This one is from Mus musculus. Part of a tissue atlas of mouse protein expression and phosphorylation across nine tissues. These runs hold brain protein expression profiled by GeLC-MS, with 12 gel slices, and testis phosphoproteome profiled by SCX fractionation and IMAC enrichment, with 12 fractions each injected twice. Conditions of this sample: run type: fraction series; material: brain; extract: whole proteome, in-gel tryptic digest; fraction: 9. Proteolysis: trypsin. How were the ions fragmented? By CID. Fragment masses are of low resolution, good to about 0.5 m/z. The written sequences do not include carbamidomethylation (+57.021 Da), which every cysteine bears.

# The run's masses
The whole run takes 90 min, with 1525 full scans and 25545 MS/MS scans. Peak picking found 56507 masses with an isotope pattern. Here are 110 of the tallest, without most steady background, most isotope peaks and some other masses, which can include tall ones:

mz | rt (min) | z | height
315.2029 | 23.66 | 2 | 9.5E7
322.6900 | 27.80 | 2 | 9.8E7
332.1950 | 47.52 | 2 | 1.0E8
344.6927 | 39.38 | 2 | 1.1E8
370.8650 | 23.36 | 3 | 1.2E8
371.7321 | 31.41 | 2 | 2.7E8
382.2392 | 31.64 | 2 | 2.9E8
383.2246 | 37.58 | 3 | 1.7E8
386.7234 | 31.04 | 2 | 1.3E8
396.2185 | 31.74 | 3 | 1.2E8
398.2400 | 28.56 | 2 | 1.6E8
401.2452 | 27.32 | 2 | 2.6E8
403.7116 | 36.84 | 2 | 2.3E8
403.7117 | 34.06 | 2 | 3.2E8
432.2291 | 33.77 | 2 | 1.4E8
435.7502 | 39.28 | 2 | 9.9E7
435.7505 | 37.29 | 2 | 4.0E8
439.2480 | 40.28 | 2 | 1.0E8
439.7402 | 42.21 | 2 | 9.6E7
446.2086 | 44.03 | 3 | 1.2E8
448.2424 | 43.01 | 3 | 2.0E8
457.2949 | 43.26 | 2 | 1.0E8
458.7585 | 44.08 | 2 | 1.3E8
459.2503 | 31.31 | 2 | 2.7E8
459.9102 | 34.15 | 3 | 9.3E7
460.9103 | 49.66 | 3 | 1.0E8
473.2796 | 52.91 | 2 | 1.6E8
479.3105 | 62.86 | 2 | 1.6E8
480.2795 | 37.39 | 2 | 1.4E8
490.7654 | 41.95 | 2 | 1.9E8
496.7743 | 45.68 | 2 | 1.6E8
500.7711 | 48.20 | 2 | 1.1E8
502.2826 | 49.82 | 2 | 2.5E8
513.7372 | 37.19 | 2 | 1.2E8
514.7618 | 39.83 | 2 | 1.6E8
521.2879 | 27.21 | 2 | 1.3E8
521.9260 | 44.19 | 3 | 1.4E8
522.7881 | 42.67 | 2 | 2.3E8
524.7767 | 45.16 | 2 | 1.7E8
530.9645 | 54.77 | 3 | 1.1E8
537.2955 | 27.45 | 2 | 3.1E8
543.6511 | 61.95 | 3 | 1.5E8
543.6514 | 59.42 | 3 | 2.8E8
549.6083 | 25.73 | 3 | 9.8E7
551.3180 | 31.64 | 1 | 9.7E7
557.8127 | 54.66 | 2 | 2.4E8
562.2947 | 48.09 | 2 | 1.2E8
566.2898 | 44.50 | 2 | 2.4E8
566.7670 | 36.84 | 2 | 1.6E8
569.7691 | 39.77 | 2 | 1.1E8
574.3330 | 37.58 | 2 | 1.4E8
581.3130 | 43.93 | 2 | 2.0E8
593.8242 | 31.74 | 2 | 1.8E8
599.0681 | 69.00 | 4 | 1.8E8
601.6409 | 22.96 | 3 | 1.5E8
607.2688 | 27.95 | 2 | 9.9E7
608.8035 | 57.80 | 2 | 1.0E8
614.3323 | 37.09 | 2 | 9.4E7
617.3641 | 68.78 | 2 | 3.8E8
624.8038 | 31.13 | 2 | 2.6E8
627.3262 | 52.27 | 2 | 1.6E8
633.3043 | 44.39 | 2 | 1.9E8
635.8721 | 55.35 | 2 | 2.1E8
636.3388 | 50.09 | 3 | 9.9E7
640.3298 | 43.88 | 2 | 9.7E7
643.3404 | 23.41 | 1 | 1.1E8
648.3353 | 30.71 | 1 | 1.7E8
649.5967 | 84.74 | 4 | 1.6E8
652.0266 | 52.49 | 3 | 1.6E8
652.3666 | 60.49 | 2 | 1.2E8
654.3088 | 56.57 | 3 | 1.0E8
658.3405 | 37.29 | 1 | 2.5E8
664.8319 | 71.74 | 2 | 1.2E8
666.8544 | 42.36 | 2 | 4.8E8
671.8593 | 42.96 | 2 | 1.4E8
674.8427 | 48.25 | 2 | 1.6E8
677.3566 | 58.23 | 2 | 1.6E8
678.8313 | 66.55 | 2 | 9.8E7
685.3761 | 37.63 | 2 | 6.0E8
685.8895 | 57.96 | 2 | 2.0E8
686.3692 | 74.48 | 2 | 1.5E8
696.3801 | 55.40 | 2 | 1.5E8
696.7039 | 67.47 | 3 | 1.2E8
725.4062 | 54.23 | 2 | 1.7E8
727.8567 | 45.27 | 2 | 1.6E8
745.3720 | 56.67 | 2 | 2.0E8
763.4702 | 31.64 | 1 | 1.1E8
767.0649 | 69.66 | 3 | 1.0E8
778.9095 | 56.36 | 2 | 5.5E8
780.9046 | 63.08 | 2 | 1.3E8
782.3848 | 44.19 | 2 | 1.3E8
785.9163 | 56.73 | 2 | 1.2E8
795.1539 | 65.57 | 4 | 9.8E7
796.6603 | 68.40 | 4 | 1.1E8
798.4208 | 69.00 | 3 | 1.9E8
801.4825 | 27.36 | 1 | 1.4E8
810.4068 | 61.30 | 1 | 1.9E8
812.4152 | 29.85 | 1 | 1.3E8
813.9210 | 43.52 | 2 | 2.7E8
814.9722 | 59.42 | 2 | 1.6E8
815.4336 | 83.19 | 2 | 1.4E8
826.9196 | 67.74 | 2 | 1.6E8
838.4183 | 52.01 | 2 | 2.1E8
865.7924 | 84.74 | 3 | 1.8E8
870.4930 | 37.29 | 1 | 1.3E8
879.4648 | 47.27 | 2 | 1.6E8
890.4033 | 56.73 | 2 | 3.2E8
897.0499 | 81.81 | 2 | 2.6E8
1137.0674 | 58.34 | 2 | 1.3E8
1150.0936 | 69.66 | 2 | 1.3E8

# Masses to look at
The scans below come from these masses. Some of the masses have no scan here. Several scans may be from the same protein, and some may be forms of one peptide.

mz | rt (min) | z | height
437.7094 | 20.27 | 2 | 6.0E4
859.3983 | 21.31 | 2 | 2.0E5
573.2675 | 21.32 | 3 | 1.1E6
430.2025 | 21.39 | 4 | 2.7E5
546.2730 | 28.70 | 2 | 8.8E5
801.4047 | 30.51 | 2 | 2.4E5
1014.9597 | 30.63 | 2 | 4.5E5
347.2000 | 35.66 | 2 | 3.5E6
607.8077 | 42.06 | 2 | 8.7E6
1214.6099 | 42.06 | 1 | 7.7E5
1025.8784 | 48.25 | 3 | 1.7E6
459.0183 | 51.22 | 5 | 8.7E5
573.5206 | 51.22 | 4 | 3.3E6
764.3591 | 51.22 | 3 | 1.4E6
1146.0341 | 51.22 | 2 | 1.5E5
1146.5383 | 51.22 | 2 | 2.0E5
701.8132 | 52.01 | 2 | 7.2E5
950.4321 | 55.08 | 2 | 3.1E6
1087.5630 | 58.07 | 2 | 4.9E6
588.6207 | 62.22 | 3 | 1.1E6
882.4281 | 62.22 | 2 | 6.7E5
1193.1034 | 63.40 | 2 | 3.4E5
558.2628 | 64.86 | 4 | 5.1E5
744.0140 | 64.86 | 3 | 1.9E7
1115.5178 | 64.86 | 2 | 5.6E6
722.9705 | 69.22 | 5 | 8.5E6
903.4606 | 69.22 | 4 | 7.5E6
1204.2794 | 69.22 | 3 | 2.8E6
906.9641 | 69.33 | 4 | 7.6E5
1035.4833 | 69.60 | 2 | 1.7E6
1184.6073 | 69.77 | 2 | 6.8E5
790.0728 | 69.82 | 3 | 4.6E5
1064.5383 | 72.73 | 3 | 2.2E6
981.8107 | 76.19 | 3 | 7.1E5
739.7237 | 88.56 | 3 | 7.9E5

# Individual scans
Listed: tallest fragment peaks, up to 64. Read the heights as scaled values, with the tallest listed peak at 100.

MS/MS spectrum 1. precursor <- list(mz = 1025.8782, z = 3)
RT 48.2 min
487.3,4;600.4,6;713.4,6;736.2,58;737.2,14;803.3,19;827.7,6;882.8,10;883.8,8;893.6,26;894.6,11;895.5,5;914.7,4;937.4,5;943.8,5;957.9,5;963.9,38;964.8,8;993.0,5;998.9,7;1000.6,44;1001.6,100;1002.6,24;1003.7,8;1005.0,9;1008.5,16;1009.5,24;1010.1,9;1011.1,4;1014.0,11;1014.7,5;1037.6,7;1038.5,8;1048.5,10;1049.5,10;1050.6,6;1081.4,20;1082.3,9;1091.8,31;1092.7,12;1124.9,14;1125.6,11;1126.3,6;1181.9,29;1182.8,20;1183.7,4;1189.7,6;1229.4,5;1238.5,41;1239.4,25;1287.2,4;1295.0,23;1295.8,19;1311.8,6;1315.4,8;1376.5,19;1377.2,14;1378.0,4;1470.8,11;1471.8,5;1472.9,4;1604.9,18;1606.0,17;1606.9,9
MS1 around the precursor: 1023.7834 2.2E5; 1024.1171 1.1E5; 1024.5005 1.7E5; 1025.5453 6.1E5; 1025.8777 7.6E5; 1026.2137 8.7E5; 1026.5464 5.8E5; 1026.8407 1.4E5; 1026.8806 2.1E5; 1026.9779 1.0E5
Annotated peaks: 893.6 y9, 1189.7 y12, 1470.8 y15, 736.2 y15^2, 882.8 y18^2, 1009.5 y20^2, 1037.6 y21^2, 1081.4 y22^2, 1124.9 y23^2, 1181.9 y24^2, 1238.5 y25^2, 1295.0 y26^2, 1376.5 y27^2, 963.9 y28^3, 993.0 y29^3, 487.3 b4, 600.4 b5, 713.4 b6, 827.7 b7, 914.7 b8, 1001.6 b9, 1311.8 b12, 1604.9 b15, 803.3 b15^2, 943.8 b18^2, 1091.8 b21^2, 1315.4 b26^2, 894.6 y9 iso1, 1002.6 b9 iso1, 1471.8 y15 iso1, 1606.0 b15 iso1
Matches:
* VSHYIINSSGPRPPVPPSPAQPPPGVSPSR at M+1 [0.30]
* VSHYIIN(+0.98)SSGPRPPVPPSPAQPPPGVSPSR [0.05]

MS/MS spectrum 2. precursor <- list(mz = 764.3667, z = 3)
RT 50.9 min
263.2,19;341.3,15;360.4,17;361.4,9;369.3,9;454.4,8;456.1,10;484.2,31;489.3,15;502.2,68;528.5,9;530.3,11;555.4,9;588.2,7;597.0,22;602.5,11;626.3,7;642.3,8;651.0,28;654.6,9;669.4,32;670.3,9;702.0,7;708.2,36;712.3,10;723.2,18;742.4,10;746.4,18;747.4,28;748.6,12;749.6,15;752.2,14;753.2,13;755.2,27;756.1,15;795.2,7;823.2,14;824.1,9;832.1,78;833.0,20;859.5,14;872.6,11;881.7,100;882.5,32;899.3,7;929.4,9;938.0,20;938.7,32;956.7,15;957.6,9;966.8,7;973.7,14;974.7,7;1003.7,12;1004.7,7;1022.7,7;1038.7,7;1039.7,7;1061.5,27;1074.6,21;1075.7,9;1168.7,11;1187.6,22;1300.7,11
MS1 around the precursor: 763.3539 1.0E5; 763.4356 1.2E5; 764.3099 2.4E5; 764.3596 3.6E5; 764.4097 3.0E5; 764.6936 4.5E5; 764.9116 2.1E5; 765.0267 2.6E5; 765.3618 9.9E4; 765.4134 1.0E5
Annotated peaks: 899.3 y8, 528.5 y10^2, 597.0 y11^2, 654.6 y12^2, 723.2 y13^2, 832.1 y15^2, 881.7 y16^2, 938.0 y17^2, 1003.7 y18^2, 669.4 y18^3, 530.3 b5, 502.2 a5
Matches:
* GLDMLVFAHDHVGHGQSEGER [0.90]

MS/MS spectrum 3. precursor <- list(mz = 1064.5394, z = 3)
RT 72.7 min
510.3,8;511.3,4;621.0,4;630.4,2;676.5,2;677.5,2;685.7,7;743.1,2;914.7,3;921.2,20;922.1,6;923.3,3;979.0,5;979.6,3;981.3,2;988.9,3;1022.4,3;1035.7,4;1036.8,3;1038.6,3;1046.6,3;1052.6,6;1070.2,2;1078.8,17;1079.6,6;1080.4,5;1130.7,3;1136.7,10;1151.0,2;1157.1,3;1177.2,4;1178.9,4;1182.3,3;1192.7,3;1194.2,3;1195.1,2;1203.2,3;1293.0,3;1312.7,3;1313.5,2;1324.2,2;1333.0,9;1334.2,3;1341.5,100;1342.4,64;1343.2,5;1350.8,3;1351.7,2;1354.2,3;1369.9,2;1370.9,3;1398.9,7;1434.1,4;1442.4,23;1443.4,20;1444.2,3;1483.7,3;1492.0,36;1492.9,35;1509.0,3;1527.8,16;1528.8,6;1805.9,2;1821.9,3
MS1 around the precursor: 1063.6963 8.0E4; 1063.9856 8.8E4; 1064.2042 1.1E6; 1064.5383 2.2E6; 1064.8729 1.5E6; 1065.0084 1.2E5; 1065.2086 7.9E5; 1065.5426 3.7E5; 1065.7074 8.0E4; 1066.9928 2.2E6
Annotated peaks: 630.4 y5, 621.0 y10^2, 1369.9 y11, 921.2 y15^2, 979.0 y16^2, 1078.8 y18^2, 1136.7 y19^2, 1341.5 y23^2, 1442.4 y25^2, 1492.0 y26^2, 1527.8 y27^2, 510.3 b5, 1350.8 b13, 1333.0 y23-H2O^2 or y23-NH3^2
Matches:
* HAVSDPSILDSLDLN(+0.98)EDEREVLINNINR [0.35]
* HAVSDPSILDSLDLNEDEREVLINNINR at M+1 [0.25]
* HAVSDPSILDSLDLNEDEREVLINNIN(+0.98)R [0.10]
* HAVSDPSILDSLDLNEDEREVLINN(+0.98)INR [0.10]

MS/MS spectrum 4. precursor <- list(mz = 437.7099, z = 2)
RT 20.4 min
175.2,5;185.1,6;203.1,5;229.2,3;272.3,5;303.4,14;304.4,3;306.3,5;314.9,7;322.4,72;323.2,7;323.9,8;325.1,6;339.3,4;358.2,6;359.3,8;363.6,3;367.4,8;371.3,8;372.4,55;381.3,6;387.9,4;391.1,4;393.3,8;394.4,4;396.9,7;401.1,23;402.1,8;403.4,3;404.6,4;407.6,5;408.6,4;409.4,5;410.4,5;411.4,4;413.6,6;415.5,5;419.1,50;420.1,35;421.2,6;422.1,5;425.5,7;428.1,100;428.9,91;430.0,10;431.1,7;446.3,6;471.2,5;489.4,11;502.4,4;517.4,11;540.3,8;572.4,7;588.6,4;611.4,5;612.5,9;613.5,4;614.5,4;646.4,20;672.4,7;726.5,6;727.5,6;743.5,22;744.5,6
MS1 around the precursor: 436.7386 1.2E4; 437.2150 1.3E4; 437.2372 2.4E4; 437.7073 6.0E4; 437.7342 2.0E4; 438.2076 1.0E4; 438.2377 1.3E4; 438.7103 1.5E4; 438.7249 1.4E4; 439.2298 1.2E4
Annotated peaks: 175.2 y1, 272.3 y2, 359.3 y3, 446.3 y4, 517.4 y5, 646.4 y6, 323.9 y6^2, 743.5 y7, 372.4 y7^2, 229.2 b2, 358.2 b3, 744.5 y7 iso1
Matches:
* MPEASSPR [0.99]

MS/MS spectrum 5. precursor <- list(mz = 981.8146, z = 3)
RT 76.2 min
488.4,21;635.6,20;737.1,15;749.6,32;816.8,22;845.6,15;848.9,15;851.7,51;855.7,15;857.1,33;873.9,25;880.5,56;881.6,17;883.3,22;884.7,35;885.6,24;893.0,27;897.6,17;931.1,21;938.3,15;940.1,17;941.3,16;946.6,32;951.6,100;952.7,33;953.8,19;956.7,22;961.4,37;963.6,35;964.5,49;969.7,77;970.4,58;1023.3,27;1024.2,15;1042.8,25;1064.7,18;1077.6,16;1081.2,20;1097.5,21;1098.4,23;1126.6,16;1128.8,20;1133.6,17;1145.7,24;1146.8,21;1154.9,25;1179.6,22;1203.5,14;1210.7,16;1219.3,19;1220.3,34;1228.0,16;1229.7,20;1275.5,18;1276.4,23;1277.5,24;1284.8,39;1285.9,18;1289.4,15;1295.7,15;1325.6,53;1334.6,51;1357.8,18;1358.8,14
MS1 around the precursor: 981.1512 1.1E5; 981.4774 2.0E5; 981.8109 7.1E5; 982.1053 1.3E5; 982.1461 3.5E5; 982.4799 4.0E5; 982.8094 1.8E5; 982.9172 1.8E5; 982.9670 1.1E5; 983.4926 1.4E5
Annotated peaks: 488.4 y4, 635.6 y5, 749.6 y6, 880.5 y7, 951.6 y8, 1064.7 y9, 1179.6 y10, 848.9 y14^2, 940.1 b17^2, 1097.5 b20^2, 1154.9 b21^2, 1228.0 b22^2, 1284.8 b23^2, 1334.6 b24^2, 931.1 b17-H2O^2, 1023.3 b19-H2O^2, 1219.3 b22-H2O^2, 1145.7 b11 or b21-H2O^2, 1229.7 b12-NH3 or y21-H2O^2, 881.6 y7 iso1, 952.7 y8 iso1
Matches:
* QPAAVHALIDETQNCDDIAMNFLVTR at M+1 [0.98]

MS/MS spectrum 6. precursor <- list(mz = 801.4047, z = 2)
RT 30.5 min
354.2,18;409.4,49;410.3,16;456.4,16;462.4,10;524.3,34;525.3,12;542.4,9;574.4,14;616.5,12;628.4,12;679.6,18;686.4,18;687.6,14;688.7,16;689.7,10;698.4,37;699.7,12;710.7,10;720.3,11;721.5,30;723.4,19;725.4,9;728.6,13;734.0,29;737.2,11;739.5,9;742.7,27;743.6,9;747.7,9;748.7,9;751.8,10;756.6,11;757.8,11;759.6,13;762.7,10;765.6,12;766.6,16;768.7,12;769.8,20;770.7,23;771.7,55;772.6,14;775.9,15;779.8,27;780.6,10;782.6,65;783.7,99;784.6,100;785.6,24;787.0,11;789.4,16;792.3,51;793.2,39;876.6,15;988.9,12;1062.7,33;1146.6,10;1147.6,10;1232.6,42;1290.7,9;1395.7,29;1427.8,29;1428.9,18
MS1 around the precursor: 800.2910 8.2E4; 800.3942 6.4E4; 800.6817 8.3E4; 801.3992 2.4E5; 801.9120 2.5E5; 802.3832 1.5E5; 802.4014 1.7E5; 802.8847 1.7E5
Annotated peaks: 789.4 y6, 1146.6 y10, 456.4 b4, 1290.7 b12, 1427.8 b13, 725.4 b7-NH3, 792.3 prec-H2O^2, 1428.9 b13 iso1
Matches:
* GRLESAQATFQTHR [0.90]

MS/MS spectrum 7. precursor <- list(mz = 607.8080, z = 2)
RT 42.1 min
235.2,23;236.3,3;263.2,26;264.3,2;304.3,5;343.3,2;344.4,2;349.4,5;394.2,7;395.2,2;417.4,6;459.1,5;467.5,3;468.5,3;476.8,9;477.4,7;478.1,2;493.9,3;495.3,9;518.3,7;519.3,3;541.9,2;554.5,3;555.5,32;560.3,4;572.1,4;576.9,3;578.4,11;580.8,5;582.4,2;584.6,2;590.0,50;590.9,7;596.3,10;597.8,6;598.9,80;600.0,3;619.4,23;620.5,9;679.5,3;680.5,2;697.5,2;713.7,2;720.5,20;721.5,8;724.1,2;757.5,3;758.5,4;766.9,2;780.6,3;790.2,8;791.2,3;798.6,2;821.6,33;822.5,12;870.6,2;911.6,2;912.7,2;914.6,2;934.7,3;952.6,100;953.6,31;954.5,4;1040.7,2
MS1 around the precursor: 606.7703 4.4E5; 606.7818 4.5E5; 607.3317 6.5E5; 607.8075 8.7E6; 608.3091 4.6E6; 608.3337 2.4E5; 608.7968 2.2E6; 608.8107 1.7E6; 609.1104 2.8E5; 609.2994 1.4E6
Annotated peaks: 304.3 y2, 417.4 y3, 518.3 y4, 619.4 y5, 720.5 y6, 821.6 y7, 952.6 y8, 476.8 y8^2, 263.2 b2, 394.2 b3, 495.3 b4, 596.3 b5, 798.6 b7, 911.6 b8, 477.4 b4-H2O, 578.4 b5-H2O, 235.2 a2, 598.9 prec-H2O^2, 395.2 b3 iso1, 519.3 y4 iso1, 620.5 y5 iso1, 721.5 y6 iso1, 822.5 y7 iso1, 953.6 y8 iso1
Matches:
* YVMTTTTLER [0.99]

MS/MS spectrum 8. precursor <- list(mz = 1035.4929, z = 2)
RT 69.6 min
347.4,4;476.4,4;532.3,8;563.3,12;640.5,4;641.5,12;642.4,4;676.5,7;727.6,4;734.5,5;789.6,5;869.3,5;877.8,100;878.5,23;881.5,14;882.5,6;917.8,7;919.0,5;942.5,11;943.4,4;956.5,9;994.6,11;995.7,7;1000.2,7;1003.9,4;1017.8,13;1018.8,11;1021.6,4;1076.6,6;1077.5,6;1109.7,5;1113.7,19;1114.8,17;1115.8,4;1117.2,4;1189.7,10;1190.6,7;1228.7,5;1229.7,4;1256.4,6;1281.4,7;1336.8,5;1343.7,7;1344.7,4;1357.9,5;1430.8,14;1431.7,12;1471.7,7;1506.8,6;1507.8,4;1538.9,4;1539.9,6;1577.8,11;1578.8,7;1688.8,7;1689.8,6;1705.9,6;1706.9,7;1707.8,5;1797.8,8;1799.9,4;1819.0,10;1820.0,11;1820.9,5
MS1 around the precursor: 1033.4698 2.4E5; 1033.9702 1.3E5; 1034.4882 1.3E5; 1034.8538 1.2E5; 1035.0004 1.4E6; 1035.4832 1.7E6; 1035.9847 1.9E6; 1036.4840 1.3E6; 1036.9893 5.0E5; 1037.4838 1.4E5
Annotated peaks: 476.4 y4, 563.3 y5, 676.5 y6, 789.6 y7, 1017.8 y9, 1114.8 y10, 1357.9 y12, 877.8 y16^2, 942.5 y17^2, 956.5 b9, 1507.8 b14, 1577.8 b15-NH3, 1115.8 y10 iso1, 1578.8 b15-NH3 iso1
Matches:
* GEEPGQDQDPVQ(+0.98)LLSGFPR [0.65]
* GEEPGQ(+0.98)DQDPVQLLSGFPR [0.15]
* GEEPGQDQ(+0.98)DPVQLLSGFPR [0.10]
Positional isomers that this scan does not fully resolve.

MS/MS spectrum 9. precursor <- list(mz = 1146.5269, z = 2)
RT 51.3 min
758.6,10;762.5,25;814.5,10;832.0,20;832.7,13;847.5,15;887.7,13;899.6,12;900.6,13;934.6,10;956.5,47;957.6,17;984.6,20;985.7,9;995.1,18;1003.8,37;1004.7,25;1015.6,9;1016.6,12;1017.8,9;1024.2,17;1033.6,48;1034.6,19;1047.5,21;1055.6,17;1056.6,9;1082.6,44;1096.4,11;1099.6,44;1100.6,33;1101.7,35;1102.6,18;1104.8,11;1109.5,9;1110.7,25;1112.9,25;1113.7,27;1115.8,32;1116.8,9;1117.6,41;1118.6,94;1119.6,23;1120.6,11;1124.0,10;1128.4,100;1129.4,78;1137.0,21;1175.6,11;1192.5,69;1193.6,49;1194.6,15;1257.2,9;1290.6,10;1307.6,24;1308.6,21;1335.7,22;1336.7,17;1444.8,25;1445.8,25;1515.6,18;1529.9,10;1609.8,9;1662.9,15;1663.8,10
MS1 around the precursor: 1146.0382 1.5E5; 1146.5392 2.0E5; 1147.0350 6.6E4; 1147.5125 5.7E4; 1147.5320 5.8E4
Annotated peaks: 762.5 y7, 899.6 y8, 956.5 y9, 1055.6 y10, 1192.5 y11, 1307.6 y12, 1444.8 y13, 1515.6 y14, 1662.9 y15, 832.0 y15^2, 1003.8 y18^2, 1117.6 y20^2, 847.5 b8, 984.6 b9, 1099.6 b10, 1335.7 b12, 1529.9 b14, 1175.6 y11-NH3, 1290.6 y12-NH3, 758.6 y14^2 or b7-H2O, 1137.0 prec-H2O^2, 957.6 y9 iso1, 985.7 b9 iso1, 1056.6 y10 iso1, 1100.6 b10 iso1, 1193.6 y11 iso1, 1308.6 y12 iso1, 1336.7 b12 iso1, 1445.8 y13 iso1, 1663.8 y15 iso1
Matches:
* GLDMLVFAHDHVGHGQSEGER at M+1 [0.90]

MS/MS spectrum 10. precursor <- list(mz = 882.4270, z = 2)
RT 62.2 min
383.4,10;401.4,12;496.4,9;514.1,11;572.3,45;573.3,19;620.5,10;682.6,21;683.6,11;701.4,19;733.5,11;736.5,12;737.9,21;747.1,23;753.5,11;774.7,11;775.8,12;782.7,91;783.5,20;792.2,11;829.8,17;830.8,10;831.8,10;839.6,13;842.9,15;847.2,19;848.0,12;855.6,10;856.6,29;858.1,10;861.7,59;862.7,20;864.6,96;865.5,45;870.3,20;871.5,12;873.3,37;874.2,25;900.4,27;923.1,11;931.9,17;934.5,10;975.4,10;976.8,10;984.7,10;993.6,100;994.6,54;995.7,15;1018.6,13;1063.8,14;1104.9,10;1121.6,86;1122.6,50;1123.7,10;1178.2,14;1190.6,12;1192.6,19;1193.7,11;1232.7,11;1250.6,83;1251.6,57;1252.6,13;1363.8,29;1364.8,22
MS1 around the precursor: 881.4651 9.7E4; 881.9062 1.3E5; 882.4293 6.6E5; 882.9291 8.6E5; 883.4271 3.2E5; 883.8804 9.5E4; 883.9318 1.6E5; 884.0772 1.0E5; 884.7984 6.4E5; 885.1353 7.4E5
Annotated peaks: 572.3 y4, 701.4 y5, 864.6 y6, 993.6 y7, 1121.6 y8, 1250.6 y9, 1363.8 y10, 682.6 y10^2, 747.1 y11^2, 782.7 y12^2, 401.4 b4, 900.4 b8, 1192.6 b10, 1232.7 y9-H2O, 383.4 b4-H2O, 496.4 b5-H2O, 753.5 b7-H2O, 873.3 prec-H2O^2, 573.3 y4 iso1, 865.5 y6 iso1, 994.6 y7 iso1, 1122.6 y8 iso1, 1193.7 b10 iso1, 1251.6 y9 iso1, 1364.8 y10 iso1
Matches:
* SLAEIEKEYEYSFR [0.99]

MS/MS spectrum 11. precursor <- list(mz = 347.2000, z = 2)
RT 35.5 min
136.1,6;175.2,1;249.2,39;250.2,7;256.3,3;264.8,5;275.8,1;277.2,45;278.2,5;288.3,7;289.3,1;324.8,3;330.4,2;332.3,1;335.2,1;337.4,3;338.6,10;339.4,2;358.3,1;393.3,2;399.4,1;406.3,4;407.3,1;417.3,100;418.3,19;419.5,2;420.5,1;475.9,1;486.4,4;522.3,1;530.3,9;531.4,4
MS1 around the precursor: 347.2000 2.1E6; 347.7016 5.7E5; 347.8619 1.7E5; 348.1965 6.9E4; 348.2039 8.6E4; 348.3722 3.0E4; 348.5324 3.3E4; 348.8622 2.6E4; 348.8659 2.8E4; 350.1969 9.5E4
Annotated peaks: none
Matches: no peptide assigned

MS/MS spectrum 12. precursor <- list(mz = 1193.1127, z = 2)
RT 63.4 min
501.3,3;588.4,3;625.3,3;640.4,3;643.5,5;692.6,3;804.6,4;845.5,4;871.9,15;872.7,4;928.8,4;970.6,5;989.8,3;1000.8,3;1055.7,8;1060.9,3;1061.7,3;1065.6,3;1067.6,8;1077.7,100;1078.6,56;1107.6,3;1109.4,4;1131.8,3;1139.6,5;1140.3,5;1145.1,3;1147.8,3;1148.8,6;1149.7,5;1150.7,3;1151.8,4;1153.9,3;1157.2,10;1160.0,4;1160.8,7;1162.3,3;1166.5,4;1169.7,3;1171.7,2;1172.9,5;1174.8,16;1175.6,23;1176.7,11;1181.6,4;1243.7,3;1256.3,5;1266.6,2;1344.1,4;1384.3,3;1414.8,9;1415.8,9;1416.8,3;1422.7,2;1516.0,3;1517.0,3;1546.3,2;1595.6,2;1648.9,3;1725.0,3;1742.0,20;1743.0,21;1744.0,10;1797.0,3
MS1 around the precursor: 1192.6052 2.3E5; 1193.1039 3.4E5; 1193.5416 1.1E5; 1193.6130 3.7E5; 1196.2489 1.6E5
Annotated peaks: 588.4 y6, 845.5 y9, 1055.7 y11, 1414.8 y14, 1516.0 y15, 1742.0 y17, 871.9 y17^2, 643.5 b6, 970.6 b9, 1067.6 b10, 1797.0 b17, 1725.0 y17-NH3, 1415.8 y14 iso1, 1517.0 y15 iso1, 1743.0 y17 iso1
Matches:
* ELSEALPETPM(+15.99)DPITGVGVVASR at M+1 [0.70]

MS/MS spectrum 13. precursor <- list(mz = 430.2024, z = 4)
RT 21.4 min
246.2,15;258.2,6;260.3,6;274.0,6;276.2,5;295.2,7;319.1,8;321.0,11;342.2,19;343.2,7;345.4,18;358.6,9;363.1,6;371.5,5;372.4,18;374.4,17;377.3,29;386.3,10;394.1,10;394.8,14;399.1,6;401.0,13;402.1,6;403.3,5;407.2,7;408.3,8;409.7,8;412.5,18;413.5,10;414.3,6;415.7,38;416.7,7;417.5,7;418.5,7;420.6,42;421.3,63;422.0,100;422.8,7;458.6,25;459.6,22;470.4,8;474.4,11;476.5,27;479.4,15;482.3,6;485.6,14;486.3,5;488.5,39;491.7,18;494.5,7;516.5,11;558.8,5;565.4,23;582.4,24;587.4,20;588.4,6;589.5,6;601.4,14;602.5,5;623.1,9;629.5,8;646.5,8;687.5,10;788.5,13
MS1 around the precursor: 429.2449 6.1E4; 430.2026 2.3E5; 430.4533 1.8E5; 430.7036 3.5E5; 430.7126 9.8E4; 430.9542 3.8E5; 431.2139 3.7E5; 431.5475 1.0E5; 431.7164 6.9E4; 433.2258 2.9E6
Annotated peaks: 246.2 y2, 345.4 y3, 474.4 y4, 589.5 y5, 646.5 y6, 372.4 y7^2, 401.0 y8^2, 488.5 b10^2, 565.4 b12^2, 623.1 b13^2, 415.7 b13^3, 687.5 b14^2, 479.4 b10-H2O^2
Matches:
* HPSHSTSPSGPGDEVAR [0.99]

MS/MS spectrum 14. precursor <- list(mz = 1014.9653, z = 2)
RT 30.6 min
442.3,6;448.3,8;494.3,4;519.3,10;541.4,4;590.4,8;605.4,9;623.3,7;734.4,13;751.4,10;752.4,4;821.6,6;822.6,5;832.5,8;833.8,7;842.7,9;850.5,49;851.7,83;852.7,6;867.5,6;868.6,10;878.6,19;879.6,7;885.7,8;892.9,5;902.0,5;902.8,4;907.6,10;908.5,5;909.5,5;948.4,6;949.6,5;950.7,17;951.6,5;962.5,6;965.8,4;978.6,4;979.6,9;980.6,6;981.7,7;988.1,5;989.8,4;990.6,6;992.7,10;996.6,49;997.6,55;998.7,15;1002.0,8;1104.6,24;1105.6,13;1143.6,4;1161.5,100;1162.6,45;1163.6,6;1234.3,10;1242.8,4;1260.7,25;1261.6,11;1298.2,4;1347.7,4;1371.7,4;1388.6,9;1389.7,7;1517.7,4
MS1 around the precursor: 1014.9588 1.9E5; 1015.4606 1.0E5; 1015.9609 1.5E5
Annotated peaks: 448.3 y4, 519.3 y5, 590.4 y6, 734.4 y8, 821.6 y9, 878.6 y10, 1104.6 y12, 1161.5 y13, 1260.7 y14, 1388.6 y15, 1517.7 y16, 851.7 y18^2, 902.0 y19^2, 950.7 y20^2, 868.6 b8, 990.6 y11-NH3, 1143.6 y13-H2O, 1242.8 y14-H2O, 1371.7 y15-NH3, 494.3 b5-H2O, 623.3 b6-H2O, 751.4 b7-H2O, 850.5 b8-H2O, 907.6 b9-H2O, 879.6 y10 iso1, 1105.6 y12 iso1, 1162.6 y13 iso1, 1261.6 y14 iso1, 1389.7 y15 iso1
Matches:
* EPTPSEQVGPEGSGSAAGESR [0.99]

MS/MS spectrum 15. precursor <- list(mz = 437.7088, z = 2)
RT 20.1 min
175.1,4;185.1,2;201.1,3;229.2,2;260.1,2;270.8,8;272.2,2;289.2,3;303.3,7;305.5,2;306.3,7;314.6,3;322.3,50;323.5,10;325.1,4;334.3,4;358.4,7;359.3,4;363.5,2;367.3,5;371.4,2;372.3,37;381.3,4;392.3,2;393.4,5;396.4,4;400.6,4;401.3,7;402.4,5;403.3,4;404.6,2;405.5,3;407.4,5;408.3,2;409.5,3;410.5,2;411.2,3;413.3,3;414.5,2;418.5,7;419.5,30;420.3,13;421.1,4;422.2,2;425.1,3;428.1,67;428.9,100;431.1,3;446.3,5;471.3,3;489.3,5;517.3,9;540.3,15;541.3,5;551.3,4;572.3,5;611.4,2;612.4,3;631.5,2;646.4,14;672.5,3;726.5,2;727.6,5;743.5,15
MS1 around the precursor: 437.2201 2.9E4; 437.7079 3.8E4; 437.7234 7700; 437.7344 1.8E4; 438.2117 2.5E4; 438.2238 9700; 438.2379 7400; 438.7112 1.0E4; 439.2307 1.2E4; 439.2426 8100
The same precursor as scan 4 and at about the same time. Shared peaks include that scan's b2, y1, y2, y4, y5, y6, y7 and y7^2.
Annotated peaks: 175.1 y1, 272.2 y2, 446.3 y4, 517.3 y5, 646.4 y6, 743.5 y7, 372.3 y7^2, 229.2 b2, 411.2 b4-H2O, 201.1 a2, 428.9 prec-H2O^2
Matches:
* MPEASSPR [0.99]

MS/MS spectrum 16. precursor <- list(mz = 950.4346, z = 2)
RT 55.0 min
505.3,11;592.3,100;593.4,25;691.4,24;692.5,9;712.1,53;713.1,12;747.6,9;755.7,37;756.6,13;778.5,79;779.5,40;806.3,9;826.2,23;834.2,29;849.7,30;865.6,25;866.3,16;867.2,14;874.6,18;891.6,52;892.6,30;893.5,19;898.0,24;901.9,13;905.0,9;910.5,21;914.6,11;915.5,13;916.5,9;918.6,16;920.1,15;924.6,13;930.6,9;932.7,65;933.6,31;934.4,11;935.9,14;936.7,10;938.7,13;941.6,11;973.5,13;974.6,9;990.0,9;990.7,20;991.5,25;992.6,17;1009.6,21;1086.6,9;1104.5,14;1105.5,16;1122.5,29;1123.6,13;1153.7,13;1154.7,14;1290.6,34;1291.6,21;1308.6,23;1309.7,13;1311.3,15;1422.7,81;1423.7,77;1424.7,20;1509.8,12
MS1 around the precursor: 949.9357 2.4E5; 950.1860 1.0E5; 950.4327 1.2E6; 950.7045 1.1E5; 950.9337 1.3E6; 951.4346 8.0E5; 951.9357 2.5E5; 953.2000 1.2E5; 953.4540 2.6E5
Annotated peaks: 505.3 y4, 592.3 y5, 691.4 y6, 778.5 y7, 891.6 y8, 990.7 y9, 1153.7 y10, 1422.7 y13, 712.1 y13^2, 1509.8 y14, 755.7 y14^2, 849.7 y16^2, 910.5 b9, 1009.6 b10, 1122.5 b11, 1308.6 b13, 973.5 y9-NH3, 991.5 b10-H2O, 1104.5 b11-H2O, 1290.6 b13-H2O, 941.6 prec-H2O^2, 593.4 y5 iso1, 692.5 y6 iso1, 779.5 y7 iso1, 892.6 y8 iso1, 974.6 y9-NH3 iso1, 992.6 b10-H2O iso1, 1123.6 b11 iso1, 1291.6 b13-H2O iso1, 1309.7 b13 iso1, 1423.7 y13 iso1
Matches:
* DSSTSPGDYVLSVSENSR [0.99]

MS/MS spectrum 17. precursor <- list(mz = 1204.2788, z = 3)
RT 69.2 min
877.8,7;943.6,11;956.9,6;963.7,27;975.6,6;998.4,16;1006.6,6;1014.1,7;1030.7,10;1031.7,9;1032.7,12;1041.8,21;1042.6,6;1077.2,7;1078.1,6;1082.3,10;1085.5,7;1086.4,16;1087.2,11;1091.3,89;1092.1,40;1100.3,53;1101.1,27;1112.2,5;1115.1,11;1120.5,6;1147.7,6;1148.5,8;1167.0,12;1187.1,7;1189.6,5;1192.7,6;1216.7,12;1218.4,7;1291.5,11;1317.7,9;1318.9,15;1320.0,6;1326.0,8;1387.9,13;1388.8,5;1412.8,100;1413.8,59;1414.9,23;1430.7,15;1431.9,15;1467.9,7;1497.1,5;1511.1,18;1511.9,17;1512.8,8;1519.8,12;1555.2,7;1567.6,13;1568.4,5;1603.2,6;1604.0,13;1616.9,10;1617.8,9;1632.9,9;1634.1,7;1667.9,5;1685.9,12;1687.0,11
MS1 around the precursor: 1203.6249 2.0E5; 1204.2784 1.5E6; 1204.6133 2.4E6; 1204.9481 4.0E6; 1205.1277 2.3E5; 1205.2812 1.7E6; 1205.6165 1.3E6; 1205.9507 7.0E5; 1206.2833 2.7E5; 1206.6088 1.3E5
Annotated peaks: 943.6 y10, 1030.7 y11, 1216.7 y12, 1412.8 y14, 1511.9 y15, 1685.9 y17, 1091.3 y22^2, 1318.9 y26^2, 1567.6 y30^2, 975.6 b9, 1317.7 b12, 1430.7 b13, 1616.9 b15, 963.7 b18^2, 1100.3 b21^2, 1148.5 b22^2, 1291.5 b24^2, 1632.9 b32^2, 1413.8 y14 iso1, 1431.9 b13 iso1, 1512.8 y15 iso1, 1617.8 b15 iso1, 1687.0 y17 iso1
Matches:
* LGVHALSCHGWVLGEHGDSSVPVWSGVNVAGVSLK [0.99]

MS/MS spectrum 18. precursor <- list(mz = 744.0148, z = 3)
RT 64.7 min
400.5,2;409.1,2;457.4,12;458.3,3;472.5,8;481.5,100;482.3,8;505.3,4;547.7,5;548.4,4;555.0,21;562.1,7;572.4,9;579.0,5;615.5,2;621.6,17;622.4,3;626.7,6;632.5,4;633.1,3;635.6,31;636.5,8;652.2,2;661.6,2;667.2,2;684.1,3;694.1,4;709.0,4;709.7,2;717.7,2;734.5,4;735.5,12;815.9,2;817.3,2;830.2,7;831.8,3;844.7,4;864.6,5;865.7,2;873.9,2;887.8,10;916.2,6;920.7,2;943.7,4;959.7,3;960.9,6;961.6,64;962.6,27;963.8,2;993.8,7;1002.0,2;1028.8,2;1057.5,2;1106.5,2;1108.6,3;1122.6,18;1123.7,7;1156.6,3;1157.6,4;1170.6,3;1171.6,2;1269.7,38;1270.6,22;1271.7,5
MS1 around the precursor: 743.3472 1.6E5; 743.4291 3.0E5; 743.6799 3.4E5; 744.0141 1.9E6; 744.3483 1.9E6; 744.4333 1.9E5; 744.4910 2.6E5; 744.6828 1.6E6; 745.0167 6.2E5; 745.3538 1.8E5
Annotated peaks: 400.5 y3, 457.4 y4, 572.4 y5, 735.5 y6, 864.6 y7, 961.6 y8, 481.5 y8^2, 1108.6 y9, 555.0 y9^2, 694.1 y11^2, 993.8 y16^2, 632.5 b5, 844.7 b7, 959.7 b8, 1122.6 b9, 562.1 b9^2, 1269.7 b10, 635.6 b10^2, 684.1 b11^2, 830.2 b13^2, 887.8 b14^2, 916.2 b15^2, 472.5 y8-H2O^2, 458.3 y4 iso1, 865.7 y7 iso1, 962.6 y8 iso1, 1123.7 b9 iso1, 1270.6 b10 iso1
Matches:
* IMYSHLVDYFPEYDGPQR [0.99]

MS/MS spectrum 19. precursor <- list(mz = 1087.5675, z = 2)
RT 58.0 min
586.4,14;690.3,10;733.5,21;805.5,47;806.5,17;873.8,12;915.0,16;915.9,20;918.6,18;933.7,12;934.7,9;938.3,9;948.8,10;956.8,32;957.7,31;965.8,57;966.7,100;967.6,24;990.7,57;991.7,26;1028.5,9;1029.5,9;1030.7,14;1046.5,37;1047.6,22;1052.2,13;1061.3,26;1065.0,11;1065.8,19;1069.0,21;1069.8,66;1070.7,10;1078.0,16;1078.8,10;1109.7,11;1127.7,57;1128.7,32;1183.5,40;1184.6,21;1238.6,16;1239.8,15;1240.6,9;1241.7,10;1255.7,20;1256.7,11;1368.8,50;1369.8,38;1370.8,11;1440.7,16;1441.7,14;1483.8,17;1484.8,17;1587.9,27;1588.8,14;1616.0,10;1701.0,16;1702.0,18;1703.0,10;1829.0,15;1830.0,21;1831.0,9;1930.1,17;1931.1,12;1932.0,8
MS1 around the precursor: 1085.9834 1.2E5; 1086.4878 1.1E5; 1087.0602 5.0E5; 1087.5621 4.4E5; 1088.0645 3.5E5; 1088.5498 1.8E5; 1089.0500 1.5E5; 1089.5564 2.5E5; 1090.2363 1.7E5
Annotated peaks: 586.4 y5, 733.5 y6, 933.7 y8, 990.7 y9, 1127.7 y10, 1255.7 y11, 1368.8 y12, 1483.8 y13, 1932.0 y17, 966.7 y17^2, 1030.7 y18^2, 690.3 b6, 805.5 b7, 918.6 b8, 1046.5 b9, 1183.5 b10, 1440.7 b13, 1587.9 b14, 1701.0 b15, 1829.0 b16, 915.0 b16^2, 1930.1 b17, 965.8 b17^2, 1028.5 b9-H2O, 1078.0 prec-H2O^2, 806.5 b7 iso1, 934.7 y8 iso1, 991.7 y9 iso1, 1047.6 b9 iso1, 1128.7 y10 iso1, 1184.6 b10 iso1, 1256.7 y11 iso1, 1369.8 y12 iso1, 1441.7 b13 iso1, 1484.8 y13 iso1, 1588.8 b14 iso1, 1702.0 b15 iso1, 1830.0 b16 iso1, 1931.1 b17 iso1
Matches:
* LKGEMMDLQHGSLFLQTPK at M+1 [0.45]
* LKGEMMDLQHGSLFLKTPK at M+1 [0.40]

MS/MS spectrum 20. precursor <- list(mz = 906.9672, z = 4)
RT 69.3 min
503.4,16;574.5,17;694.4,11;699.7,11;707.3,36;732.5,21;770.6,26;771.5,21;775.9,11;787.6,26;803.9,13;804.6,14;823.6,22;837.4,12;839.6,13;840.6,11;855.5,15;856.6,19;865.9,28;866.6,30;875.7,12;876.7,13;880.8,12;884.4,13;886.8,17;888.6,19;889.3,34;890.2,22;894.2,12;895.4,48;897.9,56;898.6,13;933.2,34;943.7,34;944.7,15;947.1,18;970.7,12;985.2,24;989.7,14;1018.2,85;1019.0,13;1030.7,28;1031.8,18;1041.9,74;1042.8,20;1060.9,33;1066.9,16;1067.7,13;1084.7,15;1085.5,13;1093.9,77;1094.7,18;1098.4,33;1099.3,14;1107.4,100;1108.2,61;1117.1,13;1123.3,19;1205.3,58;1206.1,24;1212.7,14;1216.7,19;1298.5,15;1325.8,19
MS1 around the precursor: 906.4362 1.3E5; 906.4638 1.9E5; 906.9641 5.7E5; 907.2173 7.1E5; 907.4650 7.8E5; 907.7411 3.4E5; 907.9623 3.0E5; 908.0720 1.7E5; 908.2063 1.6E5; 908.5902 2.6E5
Annotated peaks: 503.4 y5, 574.5 y6, 787.6 y8, 886.8 y9, 943.7 y10, 1030.7 y11, 1216.7 y12, 707.3 y14^2, 1098.4 y22^2, 1325.8 y26^2, 970.7 b18^2, 1107.4 b21^2, 1205.3 b23^2, 1298.5 b24^2, 1018.2 b29^3, 1041.9 b30^3, 1093.9 b32^3, 1060.9 b31^3 or y21-H2O^2, 944.7 y10 iso1, 1031.8 y11 iso1
Matches:
* LGVHALSCHGWVLGE(+14.02)HGDSSVPVWSGVNVAGVSLK [0.25]
* LGVHALSCHGWVLGEHGD(+14.02)SSVPVWSGVNVAGVSLK [0.10]
Positional isomers that this scan does not fully resolve.

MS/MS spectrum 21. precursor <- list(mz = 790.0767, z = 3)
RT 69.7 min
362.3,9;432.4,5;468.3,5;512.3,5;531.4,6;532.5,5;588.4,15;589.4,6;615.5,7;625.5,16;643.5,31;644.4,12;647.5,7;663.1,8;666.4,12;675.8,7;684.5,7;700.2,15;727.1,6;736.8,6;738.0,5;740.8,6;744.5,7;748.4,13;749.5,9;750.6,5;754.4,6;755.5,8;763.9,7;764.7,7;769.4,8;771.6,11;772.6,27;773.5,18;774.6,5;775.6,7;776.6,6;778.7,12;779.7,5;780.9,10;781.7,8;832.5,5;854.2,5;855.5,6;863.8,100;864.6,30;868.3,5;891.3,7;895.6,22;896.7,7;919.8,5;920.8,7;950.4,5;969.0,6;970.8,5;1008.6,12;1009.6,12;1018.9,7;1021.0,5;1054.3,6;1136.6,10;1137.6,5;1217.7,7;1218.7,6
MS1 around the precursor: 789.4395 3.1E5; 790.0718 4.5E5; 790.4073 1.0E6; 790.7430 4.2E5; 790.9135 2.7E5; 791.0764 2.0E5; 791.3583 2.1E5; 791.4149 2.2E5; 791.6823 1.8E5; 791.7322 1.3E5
Annotated peaks: 432.4 y4, 531.4 y5, 588.4 y6, 744.5 y8, 700.2 y14^2, 863.8 y17^2, 643.5 b6, 969.0 b19^2, 512.3 b5-H2O, 589.4 y6 iso1, 644.4 b6 iso1
Matches:
* ELSEALPETPMDPITGVGVVASR [0.90]

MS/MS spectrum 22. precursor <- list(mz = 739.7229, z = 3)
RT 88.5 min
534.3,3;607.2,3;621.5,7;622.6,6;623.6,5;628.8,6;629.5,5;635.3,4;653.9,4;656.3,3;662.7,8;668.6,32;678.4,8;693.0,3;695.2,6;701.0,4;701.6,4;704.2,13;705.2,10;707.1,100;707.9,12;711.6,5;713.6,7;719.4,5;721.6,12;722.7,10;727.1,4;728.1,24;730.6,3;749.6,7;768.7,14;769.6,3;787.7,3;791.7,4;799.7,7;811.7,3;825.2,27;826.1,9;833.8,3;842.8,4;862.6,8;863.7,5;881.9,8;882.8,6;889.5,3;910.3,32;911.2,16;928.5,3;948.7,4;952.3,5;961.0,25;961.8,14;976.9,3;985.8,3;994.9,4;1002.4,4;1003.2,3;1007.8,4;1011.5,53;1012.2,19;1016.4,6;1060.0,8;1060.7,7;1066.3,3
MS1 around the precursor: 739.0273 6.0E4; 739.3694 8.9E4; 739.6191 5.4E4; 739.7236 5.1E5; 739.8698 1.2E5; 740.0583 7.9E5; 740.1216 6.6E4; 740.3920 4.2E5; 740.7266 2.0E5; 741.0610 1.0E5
Annotated peaks: 621.5 y5, 749.6 y6, 862.6 y7, 704.2 y11^2, 768.7 y12^2, 825.2 y13^2, 881.9 y14^2, 910.3 y15^2, 961.0 y16^2, 1011.5 y17^2, 811.7 b8, 863.7 y7 iso1
Matches:
* VPTTGIIEYPFDLQSVIFR plus a sodium ion in place of a proton (+21.982 Da), site not determined [0.90]

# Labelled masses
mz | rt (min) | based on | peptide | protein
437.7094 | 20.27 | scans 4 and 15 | MPEASSPR | Mgll
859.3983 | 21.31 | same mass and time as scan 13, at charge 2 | HPSHSTSPSGPGDEVAR | Arfip2
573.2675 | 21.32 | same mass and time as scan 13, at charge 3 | HPSHSTSPSGPGDEVAR | Arfip2
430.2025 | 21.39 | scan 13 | HPSHSTSPSGPGDEVAR | Arfip2
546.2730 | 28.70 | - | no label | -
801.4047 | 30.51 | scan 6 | GRLESAQATFQTHR | Arfip2
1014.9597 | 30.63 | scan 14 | EPTPSEQVGPEGSGSAAGESR | Ubxn1
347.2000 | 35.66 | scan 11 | no label | -
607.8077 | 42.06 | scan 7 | YVMTTTTLER | Eif2s1
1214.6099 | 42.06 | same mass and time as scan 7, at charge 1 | YVMTTTTLER | Eif2s1
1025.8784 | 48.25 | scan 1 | VSHYIINSSGPRPPVPPSPAQPPPGVSPSR at M+1 (only a guess) | Crk, if the peptide is right
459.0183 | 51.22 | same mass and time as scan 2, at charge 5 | GLDMLVFAHDHVGHGQSEGER | Mgll
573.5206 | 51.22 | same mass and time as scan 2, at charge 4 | GLDMLVFAHDHVGHGQSEGER | Mgll
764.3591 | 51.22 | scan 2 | GLDMLVFAHDHVGHGQSEGER | Mgll
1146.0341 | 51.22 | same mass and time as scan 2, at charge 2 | GLDMLVFAHDHVGHGQSEGER | Mgll
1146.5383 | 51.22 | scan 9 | GLDMLVFAHDHVGHGQSEGER at M+1 | Mgll
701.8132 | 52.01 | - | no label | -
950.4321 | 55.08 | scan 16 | DSSTSPGDYVLSVSENSR | Crk
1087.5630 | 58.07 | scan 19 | LKGEMMDLQHGSLFLQTPK at M+1 (only a guess) | Ldhb, if the peptide is right
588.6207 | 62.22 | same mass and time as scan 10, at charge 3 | SLAEIEKEYEYSFR | Mvb12b
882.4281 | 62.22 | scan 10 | SLAEIEKEYEYSFR | Mvb12b
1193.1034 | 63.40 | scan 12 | ELSEALPETPM(+15.99)DPITGVGVVASR at M+1 (uncertain) | Mvb12b, if the peptide is right
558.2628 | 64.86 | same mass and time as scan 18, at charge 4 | IMYSHLVDYFPEYDGPQR | Gnaq
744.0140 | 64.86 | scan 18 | IMYSHLVDYFPEYDGPQR | Gnaq
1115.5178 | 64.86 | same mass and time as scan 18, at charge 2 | IMYSHLVDYFPEYDGPQR | Gnaq
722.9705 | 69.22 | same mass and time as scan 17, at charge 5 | LGVHALSCHGWVLGEHGDSSVPVWSGVNVAGVSLK | Ldha
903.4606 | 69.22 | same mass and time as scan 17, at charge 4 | LGVHALSCHGWVLGEHGDSSVPVWSGVNVAGVSLK | Ldha
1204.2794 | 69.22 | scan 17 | LGVHALSCHGWVLGEHGDSSVPVWSGVNVAGVSLK | Ldha
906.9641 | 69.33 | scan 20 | LGVHALSCHGWVLGE(+14.02)HGDSSVPVWSGVNVAGVSLK (only a guess) | Ldha, if the peptide is right
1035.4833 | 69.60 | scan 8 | GEEPGQDQDPVQ(+0.98)LLSGFPR (site uncertain) | Ubxn1
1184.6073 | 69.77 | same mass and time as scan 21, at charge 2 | ELSEALPETPMDPITGVGVVASR | Mvb12b
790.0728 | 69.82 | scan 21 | ELSEALPETPMDPITGVGVVASR | Mvb12b
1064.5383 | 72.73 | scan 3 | HAVSDPSILDSLDLN(+0.98)EDEREVLINNINR (only a guess) | Eif2s1, if the peptide is right
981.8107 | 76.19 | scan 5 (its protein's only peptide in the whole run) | QPAAVHALIDETQNCDDIAMNFLVTR at M+1 | Extl2 (rests on one peptide)
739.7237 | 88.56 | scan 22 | VPTTGIIEYPFDLQSVIFR and a sodium ion in place of a proton (+21.982 Da), position not fixed by the fragments | Gnaq

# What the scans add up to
- Scans 2, 4, 9 and 15: 2 peptides of Monoglyceride lipase (Mgll, O35678). These scans cover residues 1-8 and 67-87 of its 303 residues.
- Scans 6 and 13: 2 peptides of Arfaptin-2 (Arfip2, Q8K221). These scans cover residues 70-86 and 256-269 of its 341 residues.
- Scans 8 and 14: 2 peptides of UBX domain-containing protein 1 (Ubxn1, Q922Y1). These scans cover residues 63-83 and 248-266 of its 297 residues.
- Scans 10 and 21: 2 peptides of Multivesicular body subunit 12B (Mvb12b, Q6KAU4). These scans cover residues 35-57 and 282-295 of its 317 residues. Scan 12 may belong here too.
- Scans 18 and 22: 2 peptides of Guanine nucleotide-binding protein G(q) subunit alpha (Gnaq, P21279). These scans cover residues 184-202 and 283-300 of its 359 residues.